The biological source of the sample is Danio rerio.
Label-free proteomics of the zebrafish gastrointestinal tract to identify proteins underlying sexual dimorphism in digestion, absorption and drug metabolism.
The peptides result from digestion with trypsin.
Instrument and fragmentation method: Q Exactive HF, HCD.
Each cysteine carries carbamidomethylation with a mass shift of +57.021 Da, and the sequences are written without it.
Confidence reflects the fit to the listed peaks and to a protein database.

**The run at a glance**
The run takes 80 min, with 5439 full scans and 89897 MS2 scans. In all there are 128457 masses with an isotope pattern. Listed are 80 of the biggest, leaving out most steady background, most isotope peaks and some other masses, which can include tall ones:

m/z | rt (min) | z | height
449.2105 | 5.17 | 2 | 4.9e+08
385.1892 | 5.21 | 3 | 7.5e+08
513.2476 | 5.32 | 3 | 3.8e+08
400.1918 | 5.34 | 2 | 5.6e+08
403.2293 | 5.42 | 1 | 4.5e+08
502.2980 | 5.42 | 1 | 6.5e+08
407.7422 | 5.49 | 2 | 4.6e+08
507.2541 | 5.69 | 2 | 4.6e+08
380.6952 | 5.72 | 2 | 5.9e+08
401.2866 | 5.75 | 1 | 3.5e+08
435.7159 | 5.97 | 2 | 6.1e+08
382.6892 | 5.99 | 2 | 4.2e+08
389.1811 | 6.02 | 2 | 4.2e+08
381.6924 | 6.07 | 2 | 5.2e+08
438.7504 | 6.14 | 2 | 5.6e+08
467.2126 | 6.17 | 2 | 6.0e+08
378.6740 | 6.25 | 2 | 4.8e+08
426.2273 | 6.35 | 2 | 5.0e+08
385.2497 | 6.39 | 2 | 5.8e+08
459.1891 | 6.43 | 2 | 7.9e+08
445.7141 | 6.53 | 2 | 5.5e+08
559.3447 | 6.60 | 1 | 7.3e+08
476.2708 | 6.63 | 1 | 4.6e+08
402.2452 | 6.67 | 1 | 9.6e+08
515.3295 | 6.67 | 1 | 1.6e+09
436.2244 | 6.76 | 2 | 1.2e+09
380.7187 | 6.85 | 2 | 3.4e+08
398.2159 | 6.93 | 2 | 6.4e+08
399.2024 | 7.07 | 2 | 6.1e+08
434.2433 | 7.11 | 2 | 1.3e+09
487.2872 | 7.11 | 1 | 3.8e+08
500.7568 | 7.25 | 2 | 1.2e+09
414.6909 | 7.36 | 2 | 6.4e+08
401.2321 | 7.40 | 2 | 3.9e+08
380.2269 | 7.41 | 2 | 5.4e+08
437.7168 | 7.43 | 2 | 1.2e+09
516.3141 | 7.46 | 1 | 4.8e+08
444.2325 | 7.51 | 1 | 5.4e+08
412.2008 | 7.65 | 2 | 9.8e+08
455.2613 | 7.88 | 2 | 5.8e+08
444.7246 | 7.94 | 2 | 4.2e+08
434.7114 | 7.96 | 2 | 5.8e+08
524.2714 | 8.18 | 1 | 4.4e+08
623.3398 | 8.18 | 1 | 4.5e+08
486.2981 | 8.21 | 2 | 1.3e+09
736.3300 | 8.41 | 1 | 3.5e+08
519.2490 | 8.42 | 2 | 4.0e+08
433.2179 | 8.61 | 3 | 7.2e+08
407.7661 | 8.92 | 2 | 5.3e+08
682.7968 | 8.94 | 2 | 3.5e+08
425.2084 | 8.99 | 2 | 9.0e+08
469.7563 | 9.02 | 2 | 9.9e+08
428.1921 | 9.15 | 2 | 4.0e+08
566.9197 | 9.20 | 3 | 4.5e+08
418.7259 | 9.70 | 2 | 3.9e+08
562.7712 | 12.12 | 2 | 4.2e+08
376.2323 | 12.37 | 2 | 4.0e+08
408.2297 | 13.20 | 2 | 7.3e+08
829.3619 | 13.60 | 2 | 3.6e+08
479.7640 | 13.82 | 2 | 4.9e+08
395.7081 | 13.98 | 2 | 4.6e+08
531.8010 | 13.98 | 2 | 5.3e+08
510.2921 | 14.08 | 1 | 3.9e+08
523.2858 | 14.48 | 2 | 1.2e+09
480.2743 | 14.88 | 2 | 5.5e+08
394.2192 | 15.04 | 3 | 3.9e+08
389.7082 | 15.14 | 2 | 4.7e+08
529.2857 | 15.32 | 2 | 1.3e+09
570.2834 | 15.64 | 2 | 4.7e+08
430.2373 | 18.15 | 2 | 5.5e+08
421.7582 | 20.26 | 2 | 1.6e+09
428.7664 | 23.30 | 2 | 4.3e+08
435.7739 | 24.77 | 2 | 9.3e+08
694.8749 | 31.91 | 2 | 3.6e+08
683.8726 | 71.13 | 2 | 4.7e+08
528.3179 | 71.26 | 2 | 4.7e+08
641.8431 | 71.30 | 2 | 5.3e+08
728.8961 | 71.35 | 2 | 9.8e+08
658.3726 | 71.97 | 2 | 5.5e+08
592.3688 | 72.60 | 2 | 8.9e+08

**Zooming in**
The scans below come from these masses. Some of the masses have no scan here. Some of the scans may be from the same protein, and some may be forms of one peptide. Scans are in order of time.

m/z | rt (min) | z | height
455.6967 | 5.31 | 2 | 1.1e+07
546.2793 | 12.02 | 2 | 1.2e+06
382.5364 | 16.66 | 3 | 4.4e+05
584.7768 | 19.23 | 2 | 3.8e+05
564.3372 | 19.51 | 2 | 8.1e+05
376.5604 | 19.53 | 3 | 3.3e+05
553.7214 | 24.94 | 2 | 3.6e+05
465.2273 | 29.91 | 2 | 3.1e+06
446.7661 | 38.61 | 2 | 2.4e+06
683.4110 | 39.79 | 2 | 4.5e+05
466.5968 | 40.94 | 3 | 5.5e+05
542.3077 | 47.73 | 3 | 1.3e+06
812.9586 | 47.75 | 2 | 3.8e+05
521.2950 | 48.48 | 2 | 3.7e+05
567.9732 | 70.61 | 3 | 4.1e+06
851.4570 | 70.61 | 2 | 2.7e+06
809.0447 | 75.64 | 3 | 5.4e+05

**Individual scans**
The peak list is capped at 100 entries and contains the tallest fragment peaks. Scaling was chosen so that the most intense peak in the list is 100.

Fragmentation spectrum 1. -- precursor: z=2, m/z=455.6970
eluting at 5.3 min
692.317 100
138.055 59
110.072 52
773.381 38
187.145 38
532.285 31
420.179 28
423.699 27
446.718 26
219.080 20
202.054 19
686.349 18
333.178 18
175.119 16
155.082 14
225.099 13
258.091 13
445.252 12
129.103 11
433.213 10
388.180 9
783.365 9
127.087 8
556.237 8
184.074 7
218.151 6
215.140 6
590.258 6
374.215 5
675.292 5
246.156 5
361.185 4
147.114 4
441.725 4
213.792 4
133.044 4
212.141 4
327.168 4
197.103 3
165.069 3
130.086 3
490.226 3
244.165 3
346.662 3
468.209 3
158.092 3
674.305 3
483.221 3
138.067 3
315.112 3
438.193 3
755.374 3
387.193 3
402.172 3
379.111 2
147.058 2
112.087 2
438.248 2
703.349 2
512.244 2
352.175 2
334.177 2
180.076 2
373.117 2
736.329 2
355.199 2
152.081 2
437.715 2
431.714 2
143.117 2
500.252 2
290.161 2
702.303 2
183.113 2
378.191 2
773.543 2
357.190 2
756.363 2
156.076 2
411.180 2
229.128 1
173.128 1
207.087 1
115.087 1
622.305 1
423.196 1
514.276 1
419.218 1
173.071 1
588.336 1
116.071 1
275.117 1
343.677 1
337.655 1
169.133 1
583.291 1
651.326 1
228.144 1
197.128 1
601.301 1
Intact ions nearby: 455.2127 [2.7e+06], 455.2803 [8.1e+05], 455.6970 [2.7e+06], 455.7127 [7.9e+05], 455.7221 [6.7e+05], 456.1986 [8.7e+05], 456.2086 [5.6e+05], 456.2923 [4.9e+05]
Suggested sequence: AM(ox)CSAQAR (99%)
From: Protein leg1b (leg1b, Q4QRF7) (or a close relative)
Peak identities: y(6) at 692.317; y(5) at 532.285; y(7)++ at 420.179; precursor-CH4SO++ at 423.699; b(2) at 219.080; y(1) at 175.119; b(2)-CH4SO at 155.082; y(4) at 445.252; y(7)-CH4SO++ at 388.180; y(3) at 374.215; y(6)-NH3 at 675.292; y(2) at 246.156; imm. C(cam) at 133.044; y(6)++ at 346.662; y(1)-NH3 at 158.092; y(6)-H2O at 674.305; b(3)-CH4SO at 315.112; b(3) at 379.111; imm. R-NH3 at 112.087; y(3)-NH3 at 357.190; y(2)-NH3 at 229.128; y(5)-H2O at 514.276; y(6)-H2O++ at 337.655; y(2)-H2O at 228.144

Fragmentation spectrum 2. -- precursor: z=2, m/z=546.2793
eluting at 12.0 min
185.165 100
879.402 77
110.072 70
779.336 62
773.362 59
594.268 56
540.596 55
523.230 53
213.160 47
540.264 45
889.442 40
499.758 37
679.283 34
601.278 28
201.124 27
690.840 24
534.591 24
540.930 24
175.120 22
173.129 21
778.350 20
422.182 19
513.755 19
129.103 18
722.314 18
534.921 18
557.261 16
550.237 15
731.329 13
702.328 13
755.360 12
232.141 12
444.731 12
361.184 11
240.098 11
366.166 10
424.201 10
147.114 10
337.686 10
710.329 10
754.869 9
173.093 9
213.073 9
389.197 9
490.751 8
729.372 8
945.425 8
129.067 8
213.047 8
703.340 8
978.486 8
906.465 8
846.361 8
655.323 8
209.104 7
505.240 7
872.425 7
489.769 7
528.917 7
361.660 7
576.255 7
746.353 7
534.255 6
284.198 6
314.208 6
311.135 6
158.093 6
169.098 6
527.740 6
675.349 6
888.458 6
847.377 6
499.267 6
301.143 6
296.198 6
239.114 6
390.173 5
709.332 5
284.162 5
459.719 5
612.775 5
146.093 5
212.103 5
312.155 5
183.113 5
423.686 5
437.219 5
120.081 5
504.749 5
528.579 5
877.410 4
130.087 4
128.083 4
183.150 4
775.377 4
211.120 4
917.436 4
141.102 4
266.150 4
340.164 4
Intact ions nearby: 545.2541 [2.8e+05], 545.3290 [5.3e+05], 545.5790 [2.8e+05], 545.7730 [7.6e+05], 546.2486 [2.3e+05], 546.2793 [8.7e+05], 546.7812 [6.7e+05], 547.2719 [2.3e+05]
Suggested sequence: LVTVEQSCR (99%)
From: von Willebrand factor (vwf, E7F9Z1)
Peak identities: a(2) at 185.165; y(7) at 879.402; b(2) at 213.160; a(8) at 889.442; y(5) at 679.283; y(1) at 175.120; y(6) at 778.350; y(3) at 422.182; y(4) at 550.237; b(3) at 314.208; y(1)-NH3 at 158.093; b(3)-H2O at 296.198; b(8) at 917.436

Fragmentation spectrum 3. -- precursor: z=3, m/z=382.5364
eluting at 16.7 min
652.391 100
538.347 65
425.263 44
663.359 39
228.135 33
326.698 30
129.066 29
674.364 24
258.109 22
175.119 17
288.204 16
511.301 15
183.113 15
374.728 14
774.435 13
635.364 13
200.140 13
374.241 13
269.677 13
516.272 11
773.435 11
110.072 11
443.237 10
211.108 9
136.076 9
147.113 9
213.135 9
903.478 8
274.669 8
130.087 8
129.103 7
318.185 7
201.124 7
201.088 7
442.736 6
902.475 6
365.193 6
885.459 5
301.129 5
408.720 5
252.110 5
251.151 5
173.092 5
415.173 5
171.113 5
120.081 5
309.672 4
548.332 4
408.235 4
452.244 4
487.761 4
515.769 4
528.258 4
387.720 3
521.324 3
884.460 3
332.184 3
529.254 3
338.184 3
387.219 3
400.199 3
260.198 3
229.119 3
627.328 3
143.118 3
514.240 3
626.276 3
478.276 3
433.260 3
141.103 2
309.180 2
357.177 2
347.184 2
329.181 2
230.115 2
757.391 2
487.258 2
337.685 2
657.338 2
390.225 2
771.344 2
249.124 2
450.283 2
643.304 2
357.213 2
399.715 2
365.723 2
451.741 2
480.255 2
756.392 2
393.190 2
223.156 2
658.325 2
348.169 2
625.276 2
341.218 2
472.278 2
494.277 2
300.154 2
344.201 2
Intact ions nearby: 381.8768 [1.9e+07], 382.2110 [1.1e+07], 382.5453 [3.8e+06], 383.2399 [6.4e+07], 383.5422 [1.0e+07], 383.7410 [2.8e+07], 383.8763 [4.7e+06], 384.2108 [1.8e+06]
Suggested sequence: none found
Some peaks fit a peptide that may have been co-isolated: IGAEVYHNLK, charge 3, m/z 381.88; its peaks: y(1) at 147.113; b(2) at 171.113; y(2) at 260.198; y(3) at 374.241; y(4) at 511.301; y(5) at 674.364; y(6) at 773.435; y(7) at 902.475

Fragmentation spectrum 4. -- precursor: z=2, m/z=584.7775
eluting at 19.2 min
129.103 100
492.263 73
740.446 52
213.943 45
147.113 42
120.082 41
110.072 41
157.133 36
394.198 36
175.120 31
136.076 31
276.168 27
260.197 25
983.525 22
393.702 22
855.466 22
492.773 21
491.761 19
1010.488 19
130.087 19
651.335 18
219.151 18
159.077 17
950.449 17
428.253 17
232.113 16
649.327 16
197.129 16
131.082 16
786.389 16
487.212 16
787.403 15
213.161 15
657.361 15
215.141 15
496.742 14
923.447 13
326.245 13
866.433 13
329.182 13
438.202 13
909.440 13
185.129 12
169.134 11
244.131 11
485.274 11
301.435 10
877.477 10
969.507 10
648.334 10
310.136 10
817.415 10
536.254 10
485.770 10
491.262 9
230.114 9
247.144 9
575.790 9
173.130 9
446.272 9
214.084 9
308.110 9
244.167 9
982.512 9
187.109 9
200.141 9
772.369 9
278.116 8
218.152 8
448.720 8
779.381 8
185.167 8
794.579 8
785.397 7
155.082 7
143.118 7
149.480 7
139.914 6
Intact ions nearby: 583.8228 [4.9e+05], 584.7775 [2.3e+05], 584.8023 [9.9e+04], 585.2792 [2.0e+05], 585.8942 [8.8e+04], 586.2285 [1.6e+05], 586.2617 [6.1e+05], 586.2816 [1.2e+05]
Suggested sequence: ASSGSQFEDLK (99%)
From: von Willebrand factor (vwf, E7F9Z1)
Peak identities: y(1)-H2O at 129.103; y(1) at 147.113; imm. F at 120.082; y(2) at 260.197; y(9) at 1010.488; y(1)-NH3 at 130.087; y(5) at 651.335; b(2) at 159.077; a(2) at 131.082; y(9)-H2O++ at 496.742; y(8) at 923.447; y(7) at 866.433

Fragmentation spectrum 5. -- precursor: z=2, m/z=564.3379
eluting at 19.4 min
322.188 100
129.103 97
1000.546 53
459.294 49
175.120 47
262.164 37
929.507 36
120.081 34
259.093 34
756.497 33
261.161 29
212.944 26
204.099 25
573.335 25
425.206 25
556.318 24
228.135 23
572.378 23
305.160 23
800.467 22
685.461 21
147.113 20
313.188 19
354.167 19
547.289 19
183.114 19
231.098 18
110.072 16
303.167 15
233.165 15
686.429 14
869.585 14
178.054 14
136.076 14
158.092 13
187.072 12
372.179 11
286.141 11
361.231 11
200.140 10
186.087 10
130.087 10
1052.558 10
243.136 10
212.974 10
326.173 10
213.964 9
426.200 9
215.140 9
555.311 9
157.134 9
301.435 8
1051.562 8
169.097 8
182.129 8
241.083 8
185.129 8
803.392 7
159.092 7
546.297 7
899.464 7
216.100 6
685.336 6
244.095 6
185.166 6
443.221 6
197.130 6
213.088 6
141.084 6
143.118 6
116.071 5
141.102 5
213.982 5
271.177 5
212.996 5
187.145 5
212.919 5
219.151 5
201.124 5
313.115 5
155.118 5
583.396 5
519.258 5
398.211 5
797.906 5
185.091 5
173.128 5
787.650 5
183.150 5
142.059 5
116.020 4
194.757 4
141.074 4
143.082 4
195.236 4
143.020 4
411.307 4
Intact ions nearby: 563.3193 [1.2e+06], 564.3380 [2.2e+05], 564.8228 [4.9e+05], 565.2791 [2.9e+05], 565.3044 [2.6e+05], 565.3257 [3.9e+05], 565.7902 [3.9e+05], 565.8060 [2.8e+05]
Suggested sequence: EEIAIIPSKK (99%)
From: Small ribosomal subunit protein eS17 (zgc:114188, Q5BJA1)
Peak identities: y(1)-H2O at 129.103; y(4) at 459.294; b(2) at 259.093; y(7) at 756.497; b(4)-H2O at 425.206; y(5) at 572.378; y(6) at 685.461; y(1) at 147.113; internal PSK at 313.188; b(3)-H2O at 354.167; a(2) at 231.098; y(8) at 869.585; b(3) at 372.179; y(1)-NH3 at 130.087; b(2)-H2O at 241.083; b(4) at 443.221

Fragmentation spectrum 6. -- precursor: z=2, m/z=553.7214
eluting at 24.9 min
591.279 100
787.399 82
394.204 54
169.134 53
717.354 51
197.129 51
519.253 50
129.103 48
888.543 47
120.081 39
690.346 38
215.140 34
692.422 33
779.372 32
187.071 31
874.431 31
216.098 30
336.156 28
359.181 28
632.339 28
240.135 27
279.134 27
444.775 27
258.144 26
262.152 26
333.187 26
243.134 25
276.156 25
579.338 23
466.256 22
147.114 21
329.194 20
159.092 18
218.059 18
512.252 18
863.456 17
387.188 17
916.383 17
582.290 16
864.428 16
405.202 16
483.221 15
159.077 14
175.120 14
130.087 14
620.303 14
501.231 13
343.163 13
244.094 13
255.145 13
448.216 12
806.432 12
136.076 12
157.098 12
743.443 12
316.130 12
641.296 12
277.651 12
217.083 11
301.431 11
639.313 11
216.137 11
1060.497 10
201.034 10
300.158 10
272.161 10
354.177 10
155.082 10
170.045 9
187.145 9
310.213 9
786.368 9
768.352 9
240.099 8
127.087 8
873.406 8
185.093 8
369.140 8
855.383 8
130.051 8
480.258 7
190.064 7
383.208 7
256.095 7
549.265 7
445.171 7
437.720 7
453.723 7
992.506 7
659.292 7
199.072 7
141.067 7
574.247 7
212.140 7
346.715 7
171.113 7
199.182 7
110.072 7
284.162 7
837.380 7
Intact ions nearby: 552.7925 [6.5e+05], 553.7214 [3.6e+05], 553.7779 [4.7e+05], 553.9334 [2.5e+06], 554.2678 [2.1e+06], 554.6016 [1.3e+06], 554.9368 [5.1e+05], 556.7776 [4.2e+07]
Suggested sequence: unknown
Some peaks fit a peptide that may have been co-isolated: EKNEVGESPVWEEK, charge 3, m/z 553.93; its peaks: y(1) at 147.114; b(2) at 258.144; y(2) at 276.156; b(4) at 501.231; y(4) at 591.279; y(5) at 690.346; b(7) at 786.368; y(6) at 787.399; y(7) at 874.431; y(9) at 1060.497

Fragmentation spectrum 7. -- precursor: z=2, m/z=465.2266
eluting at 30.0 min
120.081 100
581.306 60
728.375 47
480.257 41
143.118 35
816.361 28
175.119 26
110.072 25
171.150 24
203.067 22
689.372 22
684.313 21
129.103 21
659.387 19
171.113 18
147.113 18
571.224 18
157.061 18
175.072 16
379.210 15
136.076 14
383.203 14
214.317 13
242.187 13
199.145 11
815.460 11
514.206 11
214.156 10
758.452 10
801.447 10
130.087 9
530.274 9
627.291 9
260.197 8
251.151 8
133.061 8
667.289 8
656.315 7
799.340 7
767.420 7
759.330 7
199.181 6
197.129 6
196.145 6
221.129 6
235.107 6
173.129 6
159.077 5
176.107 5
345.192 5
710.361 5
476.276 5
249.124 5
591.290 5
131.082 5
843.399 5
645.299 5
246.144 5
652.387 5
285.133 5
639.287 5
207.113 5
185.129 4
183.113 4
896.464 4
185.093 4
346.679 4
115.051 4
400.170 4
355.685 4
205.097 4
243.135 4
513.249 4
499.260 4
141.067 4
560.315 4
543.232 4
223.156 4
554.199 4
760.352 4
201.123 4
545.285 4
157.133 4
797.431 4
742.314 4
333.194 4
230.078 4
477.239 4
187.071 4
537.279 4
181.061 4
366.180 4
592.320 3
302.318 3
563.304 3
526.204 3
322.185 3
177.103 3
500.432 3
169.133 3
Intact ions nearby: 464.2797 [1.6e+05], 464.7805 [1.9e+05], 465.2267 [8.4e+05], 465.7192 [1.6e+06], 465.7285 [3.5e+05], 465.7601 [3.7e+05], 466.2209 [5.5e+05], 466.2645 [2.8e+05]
Suggested sequence: LGNDFHIN (99%)
From: a variant or close relative of Small ribosomal subunit protein eS17 (zgc:114188, Q5BJA1)
Peak identities: imm. F at 120.081; a(2) at 143.118; y(7) at 816.361; imm. H at 110.072; b(6) at 684.313; b(2) at 171.113; y(3) at 383.203; internal NDFH at 514.206; y(4) at 530.274; y(5)-H2O at 627.291; y(1) at 133.061; b(6)-NH3 at 667.289; a(6) at 656.315; y(7)-NH3 at 799.340; y(6) at 759.330; y(5) at 645.299; y(2) at 246.144; y(1)-H2O at 115.051; y(7)-NH3++ at 400.170; y(4)-NH3 at 513.249; y(6)-NH3 at 742.314; y(3)-NH3 at 366.180

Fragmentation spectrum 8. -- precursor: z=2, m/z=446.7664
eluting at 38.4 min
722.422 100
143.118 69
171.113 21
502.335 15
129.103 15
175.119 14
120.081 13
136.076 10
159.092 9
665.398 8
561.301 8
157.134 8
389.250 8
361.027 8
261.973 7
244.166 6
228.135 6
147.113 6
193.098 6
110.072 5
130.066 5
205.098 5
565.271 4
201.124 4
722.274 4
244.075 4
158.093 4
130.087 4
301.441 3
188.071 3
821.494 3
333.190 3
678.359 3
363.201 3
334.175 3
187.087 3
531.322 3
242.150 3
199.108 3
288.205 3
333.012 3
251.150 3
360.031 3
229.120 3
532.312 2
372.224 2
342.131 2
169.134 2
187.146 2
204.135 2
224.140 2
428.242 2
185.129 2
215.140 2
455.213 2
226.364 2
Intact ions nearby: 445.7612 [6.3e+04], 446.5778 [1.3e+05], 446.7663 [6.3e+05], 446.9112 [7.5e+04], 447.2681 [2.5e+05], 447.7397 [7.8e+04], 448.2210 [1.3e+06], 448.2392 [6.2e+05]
Suggested sequence: AVGYLTLR (99%)
From: Complement C3 (c3a.5, A0A8M3ALC4)
Peak identities: y(6) at 722.422; a(2) at 143.118; b(2) at 171.113; y(4) at 502.335; y(1) at 175.119; imm. Y at 136.076; y(5) at 665.398; y(3) at 389.250; b(3) at 228.135; y(1)-NH3 at 158.093; y(7) at 821.494; internal GYL at 334.175; y(2) at 288.205; y(3)-NH3 at 372.224; internal LT-CO at 187.146; internal LT at 215.140

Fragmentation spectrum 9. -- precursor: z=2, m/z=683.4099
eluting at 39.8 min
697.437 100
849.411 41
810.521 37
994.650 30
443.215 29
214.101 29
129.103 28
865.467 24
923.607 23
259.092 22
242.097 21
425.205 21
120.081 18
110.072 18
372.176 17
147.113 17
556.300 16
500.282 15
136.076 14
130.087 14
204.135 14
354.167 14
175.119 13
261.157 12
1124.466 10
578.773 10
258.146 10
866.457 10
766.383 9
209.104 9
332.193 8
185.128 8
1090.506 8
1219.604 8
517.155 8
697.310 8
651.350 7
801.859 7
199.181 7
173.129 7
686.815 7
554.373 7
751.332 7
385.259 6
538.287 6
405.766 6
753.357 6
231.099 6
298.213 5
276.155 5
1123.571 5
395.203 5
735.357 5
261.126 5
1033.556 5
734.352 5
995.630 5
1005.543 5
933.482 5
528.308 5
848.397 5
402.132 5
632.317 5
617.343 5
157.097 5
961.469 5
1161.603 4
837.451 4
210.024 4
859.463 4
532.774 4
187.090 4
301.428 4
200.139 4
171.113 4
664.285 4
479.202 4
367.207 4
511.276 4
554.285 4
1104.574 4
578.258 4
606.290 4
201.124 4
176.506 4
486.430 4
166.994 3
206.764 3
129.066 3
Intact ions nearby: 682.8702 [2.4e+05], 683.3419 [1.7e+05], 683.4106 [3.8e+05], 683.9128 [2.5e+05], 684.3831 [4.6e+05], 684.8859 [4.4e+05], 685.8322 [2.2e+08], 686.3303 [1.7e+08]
Suggested sequence: EEIAIIPSKPLR (99%)
From: a variant or close relative of Small ribosomal subunit protein eS17 (zgc:114188, Q5BJA1)
Peak identities: y(6) at 697.437; y(7) at 810.521; y(9) at 994.650; b(4) at 443.215; y(8) at 923.607; b(2) at 259.092; b(4)-H2O at 425.205; b(3) at 372.176; b(5) at 556.300; b(3)-H2O at 354.167; y(1) at 175.119; y(10)++ at 554.373; y(3) at 385.259; b(5)-H2O at 538.287; y(7)++ at 405.766; a(2) at 231.099; internal IAI at 298.213; a(5) at 528.308

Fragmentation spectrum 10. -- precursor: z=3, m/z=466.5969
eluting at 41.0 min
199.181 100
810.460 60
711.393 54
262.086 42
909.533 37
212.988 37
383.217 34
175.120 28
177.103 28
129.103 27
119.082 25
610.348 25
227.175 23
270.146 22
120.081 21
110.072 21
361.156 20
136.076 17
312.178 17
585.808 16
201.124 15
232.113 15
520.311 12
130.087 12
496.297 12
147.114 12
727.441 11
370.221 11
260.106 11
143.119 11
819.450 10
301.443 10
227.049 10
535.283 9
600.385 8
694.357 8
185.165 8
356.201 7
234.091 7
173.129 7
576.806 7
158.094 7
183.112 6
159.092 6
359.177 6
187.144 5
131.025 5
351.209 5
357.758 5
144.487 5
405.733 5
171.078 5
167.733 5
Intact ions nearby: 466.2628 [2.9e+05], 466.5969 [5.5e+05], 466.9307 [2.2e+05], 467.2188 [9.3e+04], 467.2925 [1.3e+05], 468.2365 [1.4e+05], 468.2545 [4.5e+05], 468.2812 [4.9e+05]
Suggested sequence: LITCVVTNIAHR at M+1 (99%)
From: Transcription elongation factor SPT6 (supt6h, Q8UVK2)
Peak identities: a(2) at 199.181; y(7) at 810.460; y(6) at 711.393; internal TC at 262.086; y(8) at 909.533; y(3) at 383.217; y(1) at 175.120; y(5) at 610.348; b(2) at 227.175; imm. H at 110.072; internal TCV at 361.156; y(2) at 312.178; y(10)++ at 585.808; internal VT at 201.124; internal CV-CO at 232.113; y(4) at 496.297; internal CV at 260.106; y(9)++ at 535.283; y(6)-NH3 at 694.357; y(6)++ at 356.201; internal TC-CO at 234.091; internal VT-CO at 173.129; y(10)-H2O++ at 576.806; y(1)-NH3 at 158.094; internal VT-H2O at 183.112; internal CVV at 359.177; y(7)++ at 405.733

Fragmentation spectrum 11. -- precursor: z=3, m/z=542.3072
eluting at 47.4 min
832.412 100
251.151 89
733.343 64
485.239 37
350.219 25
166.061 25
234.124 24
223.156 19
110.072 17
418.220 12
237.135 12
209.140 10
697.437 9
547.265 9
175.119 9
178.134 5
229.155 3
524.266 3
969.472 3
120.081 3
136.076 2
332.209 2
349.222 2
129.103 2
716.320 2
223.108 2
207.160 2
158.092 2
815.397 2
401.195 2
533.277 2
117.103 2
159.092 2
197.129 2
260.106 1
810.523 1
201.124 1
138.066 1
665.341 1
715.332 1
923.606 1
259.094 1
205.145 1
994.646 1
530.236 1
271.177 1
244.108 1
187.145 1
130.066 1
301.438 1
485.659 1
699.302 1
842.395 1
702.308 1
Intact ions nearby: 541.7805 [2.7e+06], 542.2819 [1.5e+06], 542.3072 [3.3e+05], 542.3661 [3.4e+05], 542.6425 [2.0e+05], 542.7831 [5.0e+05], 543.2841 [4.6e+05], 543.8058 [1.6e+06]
Compared with scan 9, this peptide measures about 259.09 Da heavier. Recurring here: that scan's y(1), y(6), y(7), y(8) and y(9). Moved by the same mass: scan 9's b(4) to 702.308 (b(6) here), b(5) to 815.397 (b(7) here).
Suggested sequence: VCEEIAIIPSKPLR (90%)
From: a variant or close relative of Small ribosomal subunit protein eS17 (zgc:114188, Q5BJA1)
Peak identities: y(6) at 697.437; y(1) at 175.119; y(6)++ at 349.222; y(1)-NH3 at 158.092; b(7) at 815.397; b(2) at 260.106; y(7) at 810.523; y(8) at 923.606; y(9) at 994.646; y(2)-NH3 at 271.177; b(6) at 702.308

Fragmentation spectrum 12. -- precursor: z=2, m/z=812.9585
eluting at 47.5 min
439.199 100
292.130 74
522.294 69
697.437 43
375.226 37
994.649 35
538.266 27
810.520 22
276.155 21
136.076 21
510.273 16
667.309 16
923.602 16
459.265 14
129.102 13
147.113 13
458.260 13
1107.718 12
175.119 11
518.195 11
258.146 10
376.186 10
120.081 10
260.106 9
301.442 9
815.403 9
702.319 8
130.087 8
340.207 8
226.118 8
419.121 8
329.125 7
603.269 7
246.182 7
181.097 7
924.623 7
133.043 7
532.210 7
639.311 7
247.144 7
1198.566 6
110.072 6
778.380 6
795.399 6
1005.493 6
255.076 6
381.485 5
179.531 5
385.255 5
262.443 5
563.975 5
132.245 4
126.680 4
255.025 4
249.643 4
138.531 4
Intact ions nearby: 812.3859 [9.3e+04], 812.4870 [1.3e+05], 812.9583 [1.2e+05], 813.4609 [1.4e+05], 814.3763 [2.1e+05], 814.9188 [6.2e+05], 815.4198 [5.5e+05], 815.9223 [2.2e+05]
Same neutral mass as scan 11, at another charge and at about the same time. Shared peaks include that scan's b(2), b(6), b(7), y(1), y(6), y(7), y(8) and y(9).
Suggested sequence: VCEEIAIIPSKPLR (99%)
From: a variant or close relative of Small ribosomal subunit protein eS17 (zgc:114188, Q5BJA1)
Peak identities: y(6) at 697.437; y(9) at 994.649; y(7) at 810.520; y(8) at 923.602; y(10) at 1107.718; y(1) at 175.119; b(4) at 518.195; b(2) at 260.106; b(7) at 815.403; b(6) at 702.319; internal CEE at 419.121; imm. C(cam) at 133.043; internal CEEI at 532.210; y(3) at 385.255

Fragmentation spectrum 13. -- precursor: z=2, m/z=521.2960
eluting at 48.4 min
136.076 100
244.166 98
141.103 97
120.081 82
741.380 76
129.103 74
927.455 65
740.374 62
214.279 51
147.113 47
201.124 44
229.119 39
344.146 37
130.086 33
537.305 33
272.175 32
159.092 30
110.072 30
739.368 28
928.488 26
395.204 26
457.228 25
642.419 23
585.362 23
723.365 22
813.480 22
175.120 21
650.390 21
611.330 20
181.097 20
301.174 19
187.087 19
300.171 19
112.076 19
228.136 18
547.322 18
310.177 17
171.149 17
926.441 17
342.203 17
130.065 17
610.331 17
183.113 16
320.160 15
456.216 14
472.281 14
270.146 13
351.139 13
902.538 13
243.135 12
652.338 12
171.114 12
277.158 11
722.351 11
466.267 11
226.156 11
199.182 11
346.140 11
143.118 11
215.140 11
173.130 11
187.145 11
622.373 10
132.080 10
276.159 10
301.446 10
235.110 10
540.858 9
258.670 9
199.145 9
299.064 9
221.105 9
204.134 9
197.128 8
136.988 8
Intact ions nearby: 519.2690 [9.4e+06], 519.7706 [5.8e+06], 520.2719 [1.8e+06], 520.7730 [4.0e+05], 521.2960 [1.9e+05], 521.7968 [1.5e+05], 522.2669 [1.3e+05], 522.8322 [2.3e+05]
Suggested sequence: LDDLILDPK (99%)
From: Protein leg1b (leg1b, Q4QRF7)
Peak identities: y(2) at 244.166; y(1)-H2O at 129.103; y(1) at 147.113; a(2) at 201.124; b(2) at 229.119; b(3) at 344.146; y(1)-NH3 at 130.086; b(4) at 457.228; y(5) at 585.362; y(7) at 813.480; internal DLI at 342.203; y(4) at 472.281; y(2)-H2O at 226.156

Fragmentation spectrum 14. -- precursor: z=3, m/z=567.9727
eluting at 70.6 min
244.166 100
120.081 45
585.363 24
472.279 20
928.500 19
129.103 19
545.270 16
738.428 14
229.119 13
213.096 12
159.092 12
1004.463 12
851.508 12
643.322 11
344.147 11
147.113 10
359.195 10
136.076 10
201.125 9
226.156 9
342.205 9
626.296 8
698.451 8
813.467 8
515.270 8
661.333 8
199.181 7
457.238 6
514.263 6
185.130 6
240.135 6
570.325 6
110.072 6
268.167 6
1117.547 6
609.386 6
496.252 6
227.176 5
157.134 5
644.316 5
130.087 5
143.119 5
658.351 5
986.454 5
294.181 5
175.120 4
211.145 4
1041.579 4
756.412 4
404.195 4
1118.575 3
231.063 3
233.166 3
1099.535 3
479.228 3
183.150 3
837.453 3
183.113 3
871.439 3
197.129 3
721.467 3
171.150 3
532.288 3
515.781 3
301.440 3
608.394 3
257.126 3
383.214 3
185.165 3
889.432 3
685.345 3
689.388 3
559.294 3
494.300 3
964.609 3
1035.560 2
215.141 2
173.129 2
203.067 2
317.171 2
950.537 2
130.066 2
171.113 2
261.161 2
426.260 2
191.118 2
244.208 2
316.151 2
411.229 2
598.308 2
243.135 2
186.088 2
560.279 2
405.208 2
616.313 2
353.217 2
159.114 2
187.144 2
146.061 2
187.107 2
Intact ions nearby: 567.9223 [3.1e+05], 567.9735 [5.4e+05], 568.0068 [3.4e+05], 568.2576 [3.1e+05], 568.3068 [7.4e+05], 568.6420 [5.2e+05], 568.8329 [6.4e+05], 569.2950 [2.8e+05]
Compared with scan 13, this peptide measures about 660.32 Da heavier. Shared peaks include scan 13's y(1), y(2), y(4), y(5) and y(7). Shifted by that mass: that scan's b(2) to 889.432 (b(8) here), b(3) to 1004.463 (b(9) here), b(4) to 1117.547 (b(10) here).
Suggested sequence: EKGQAFLDDLILDPK (99%)
From: Protein leg1b (leg1b, Q4QRF7)
Peak identities: y(2) at 244.166; imm. F at 120.081; y(5) at 585.363; y(4) at 472.279; y(8) at 928.500; y(1)-H2O at 129.103; internal LD at 229.119; b(9) at 1004.463; b(6)-H2O at 643.322; internal LDD at 344.147; y(1) at 147.113; y(3) at 359.195; internal LD-CO at 201.125; y(2)-H2O at 226.156; internal DLI at 342.205; y(6) at 698.451; y(7) at 813.467; b(6) at 661.333; internal LI-CO at 199.181; b(5) at 514.263; b(2)-H2O at 240.135; b(10) at 1117.547; b(5)-H2O at 496.252; internal LI at 227.176; b(6)-NH3 at 644.316; y(1)-NH3 at 130.087; b(9)-H2O at 986.454; y(9) at 1041.579; b(7)-H2O at 756.412; internal GQAF at 404.195; internal DD at 231.063; internal FL-CO at 233.166; b(10)-H2O at 1099.535; b(8)-H2O at 871.439; internal GQA at 257.126; b(8) at 889.432; internal DD-CO at 203.067; internal FL at 261.161; internal GQ at 186.088

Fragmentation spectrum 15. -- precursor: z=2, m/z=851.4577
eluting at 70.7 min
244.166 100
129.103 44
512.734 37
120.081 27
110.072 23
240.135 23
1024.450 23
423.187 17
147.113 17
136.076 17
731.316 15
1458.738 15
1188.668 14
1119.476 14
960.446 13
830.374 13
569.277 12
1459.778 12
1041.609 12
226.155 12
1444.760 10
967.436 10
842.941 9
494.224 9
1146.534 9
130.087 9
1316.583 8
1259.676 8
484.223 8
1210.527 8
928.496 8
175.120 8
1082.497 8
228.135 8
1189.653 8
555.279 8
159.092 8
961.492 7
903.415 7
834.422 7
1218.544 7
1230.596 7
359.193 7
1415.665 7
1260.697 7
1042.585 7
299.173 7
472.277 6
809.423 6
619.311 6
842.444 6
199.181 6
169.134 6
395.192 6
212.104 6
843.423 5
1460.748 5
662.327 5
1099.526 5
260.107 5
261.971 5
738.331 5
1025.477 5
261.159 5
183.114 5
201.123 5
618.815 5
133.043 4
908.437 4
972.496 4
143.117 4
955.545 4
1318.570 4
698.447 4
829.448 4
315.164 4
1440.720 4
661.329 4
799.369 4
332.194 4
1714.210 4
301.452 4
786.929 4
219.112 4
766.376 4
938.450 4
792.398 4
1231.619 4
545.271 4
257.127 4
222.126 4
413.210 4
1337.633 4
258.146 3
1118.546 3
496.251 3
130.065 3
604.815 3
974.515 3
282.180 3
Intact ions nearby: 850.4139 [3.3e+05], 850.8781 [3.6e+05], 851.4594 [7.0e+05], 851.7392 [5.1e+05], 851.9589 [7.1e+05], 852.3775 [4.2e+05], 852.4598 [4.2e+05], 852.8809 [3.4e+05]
The same neutral mass as scan 14, at another charge and at about the same time. Recurring here: scan 14's b(6), y(1), y(2), y(3), y(4), y(6) and y(8).
Suggested sequence: EKGQAFLDDLILDPK (99%)
From: Protein leg1b (leg1b, Q4QRF7)
Peak identities: y(2) at 244.166; y(1)-H2O at 129.103; imm. F at 120.081; b(2)-H2O at 240.135; y(1) at 147.113; b(13) at 1458.738; y(10) at 1188.668; y(2)-H2O at 226.155; y(13) at 1444.760; precursor-NH3++ at 842.941; b(9)-NH3++ at 494.224; y(1)-NH3 at 130.087; y(11) at 1259.676; y(8) at 928.496; y(3) at 359.193; y(4) at 472.277; precursor-H2O++ at 842.444; b(10)-H2O at 1099.526; y(6) at 698.447; b(3) at 315.164; b(13)-H2O at 1440.720; b(6) at 661.329; internal AFL at 332.194; y(14)++ at 786.929; b(2) at 258.146; b(5)-H2O at 496.251
Probable co-eluting peptide: RDGTWDVHGIVSFGSSLGCNYPK, charge 3, m/z 851.41; its peaks: b(7) at 830.374; b(8) at 967.436; y(9) at 1025.477; y(10) at 1082.497; y(12) at 1316.583; y(13) at 1415.665

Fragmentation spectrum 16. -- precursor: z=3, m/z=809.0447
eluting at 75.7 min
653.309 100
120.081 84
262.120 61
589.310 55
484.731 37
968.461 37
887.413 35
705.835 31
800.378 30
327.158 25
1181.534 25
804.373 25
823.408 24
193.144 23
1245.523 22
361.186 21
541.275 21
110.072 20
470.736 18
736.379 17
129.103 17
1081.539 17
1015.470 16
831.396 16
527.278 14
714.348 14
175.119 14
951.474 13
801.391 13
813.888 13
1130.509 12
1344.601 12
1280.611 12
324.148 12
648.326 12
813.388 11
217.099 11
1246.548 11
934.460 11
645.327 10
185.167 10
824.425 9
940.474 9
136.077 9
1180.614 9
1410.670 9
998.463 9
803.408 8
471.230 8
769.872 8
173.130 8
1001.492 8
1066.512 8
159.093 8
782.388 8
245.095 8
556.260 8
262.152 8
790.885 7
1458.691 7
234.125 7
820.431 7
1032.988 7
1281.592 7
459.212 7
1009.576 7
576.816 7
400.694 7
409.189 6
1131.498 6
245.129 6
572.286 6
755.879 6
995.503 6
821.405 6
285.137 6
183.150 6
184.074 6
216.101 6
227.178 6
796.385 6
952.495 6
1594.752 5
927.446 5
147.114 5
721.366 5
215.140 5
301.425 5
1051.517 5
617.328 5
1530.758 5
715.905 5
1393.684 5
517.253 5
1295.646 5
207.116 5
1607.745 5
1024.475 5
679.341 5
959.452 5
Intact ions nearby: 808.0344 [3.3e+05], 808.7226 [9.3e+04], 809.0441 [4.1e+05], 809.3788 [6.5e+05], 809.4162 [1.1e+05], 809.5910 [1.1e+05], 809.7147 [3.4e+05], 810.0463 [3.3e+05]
Suggested sequence: FNVFHWHIVDDQSFPFM(ox)SR (75%)
Peak identities: y(5) at 653.309; imm. F at 120.081; b(2) at 262.120; y(5)-CH4SO at 589.310; b(7)++ at 484.731; b(7) at 968.461; y(7) at 887.413; b(11)++ at 705.835; y(6) at 800.378; y(5)++ at 327.158; y(10)-CH4SO at 1181.534; b(13)-H2O++ at 804.373; y(10) at 1245.523; b(3) at 361.186; b(8)++ at 541.275; imm. H at 110.072; y(6)-CH4SO at 736.379; b(8) at 1081.539; y(8) at 1015.470; b(6) at 831.396; y(1) at 175.119; y(8)-CH4SO at 951.474; b(13)++ M+1 at 813.888; y(9) at 1130.509; y(11) at 1344.601; internal HW at 324.148; b(10)++ at 648.326; b(13)++ at 813.388; b(5) at 645.327; b(9) at 1180.614; b(11) at 1410.670; y(8)-NH3 at 998.463; a(6) at 803.408; b(12)++ at 769.872; imm. W at 159.093; b(2)-NH3 at 245.095; y(4) at 556.260; y(2) at 262.152; a(2) at 234.125; y(16)++ at 1032.988; y(6)++ at 400.694; y(3) at 409.189; y(2)-NH3 at 245.129; internal FH at 285.137; internal QS at 216.101; y(13) at 1594.752; y(15)-CH4SO++ at 927.446; y(12)-CH4SO at 1393.684; b(10) at 1295.646; b(13)-H2O at 1607.745; y(16)-NH3++ at 1024.475; y(15)++ at 959.452

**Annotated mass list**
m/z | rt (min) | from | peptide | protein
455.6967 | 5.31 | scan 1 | AM(ox)CSAQAR | leg1b (or a close relative)
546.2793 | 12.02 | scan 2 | LVTVEQSCR | vwf
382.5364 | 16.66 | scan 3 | unlabelled | -
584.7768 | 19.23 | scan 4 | ASSGSQFEDLK | vwf
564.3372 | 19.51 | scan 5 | EEIAIIPSKK | Small ribosomal subunit protein eS17 (Q5BJA1)
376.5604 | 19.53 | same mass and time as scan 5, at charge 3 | EEIAIIPSKK | Small ribosomal subunit protein eS17 (Q5BJA1)
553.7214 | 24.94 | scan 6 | unlabelled | -
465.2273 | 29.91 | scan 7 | LGNDFHIN | a variant or close relative of Small ribosomal subunit protein eS17 (Q5BJA1)
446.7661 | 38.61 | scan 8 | AVGYLTLR | c3a.5
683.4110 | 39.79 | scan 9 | EEIAIIPSKPLR | a variant or close relative of Small ribosomal subunit protein eS17 (Q5BJA1)
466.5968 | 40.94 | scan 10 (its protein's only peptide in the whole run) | LITCVVTNIAHR at M+1 | supt6h (rests on one peptide)
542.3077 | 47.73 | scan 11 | VCEEIAIIPSKPLR | a variant or close relative of Small ribosomal subunit protein eS17 (Q5BJA1)
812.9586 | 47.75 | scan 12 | VCEEIAIIPSKPLR | a variant or close relative of Small ribosomal subunit protein eS17 (Q5BJA1)
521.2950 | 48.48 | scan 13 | LDDLILDPK | leg1b
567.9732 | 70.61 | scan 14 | EKGQAFLDDLILDPK | leg1b
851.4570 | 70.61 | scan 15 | EKGQAFLDDLILDPK | leg1b
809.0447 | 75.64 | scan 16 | FNVFHWHIVDDQSFPFM(ox)SR (uncertain) | -

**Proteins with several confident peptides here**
- Scans 1, 13, 14 and 15: 3 peptides of Protein leg1b (leg1b, Q4QRF7). These scans cover residues 325-347 of its 364 residues. 1 of the peptides could also come from a close relative.
- Scans 2 and 4: 2 peptides of von Willebrand factor (vwf, E7F9Z1). These scans cover residues 1039-1047 and 1700-1710 of its 2812 residues.
- Scans 5, 7, 9, 11 and 12: 4 peptides of Small ribosomal subunit protein eS17 (zgc:114188, Q5BJA1) or of its close relatives.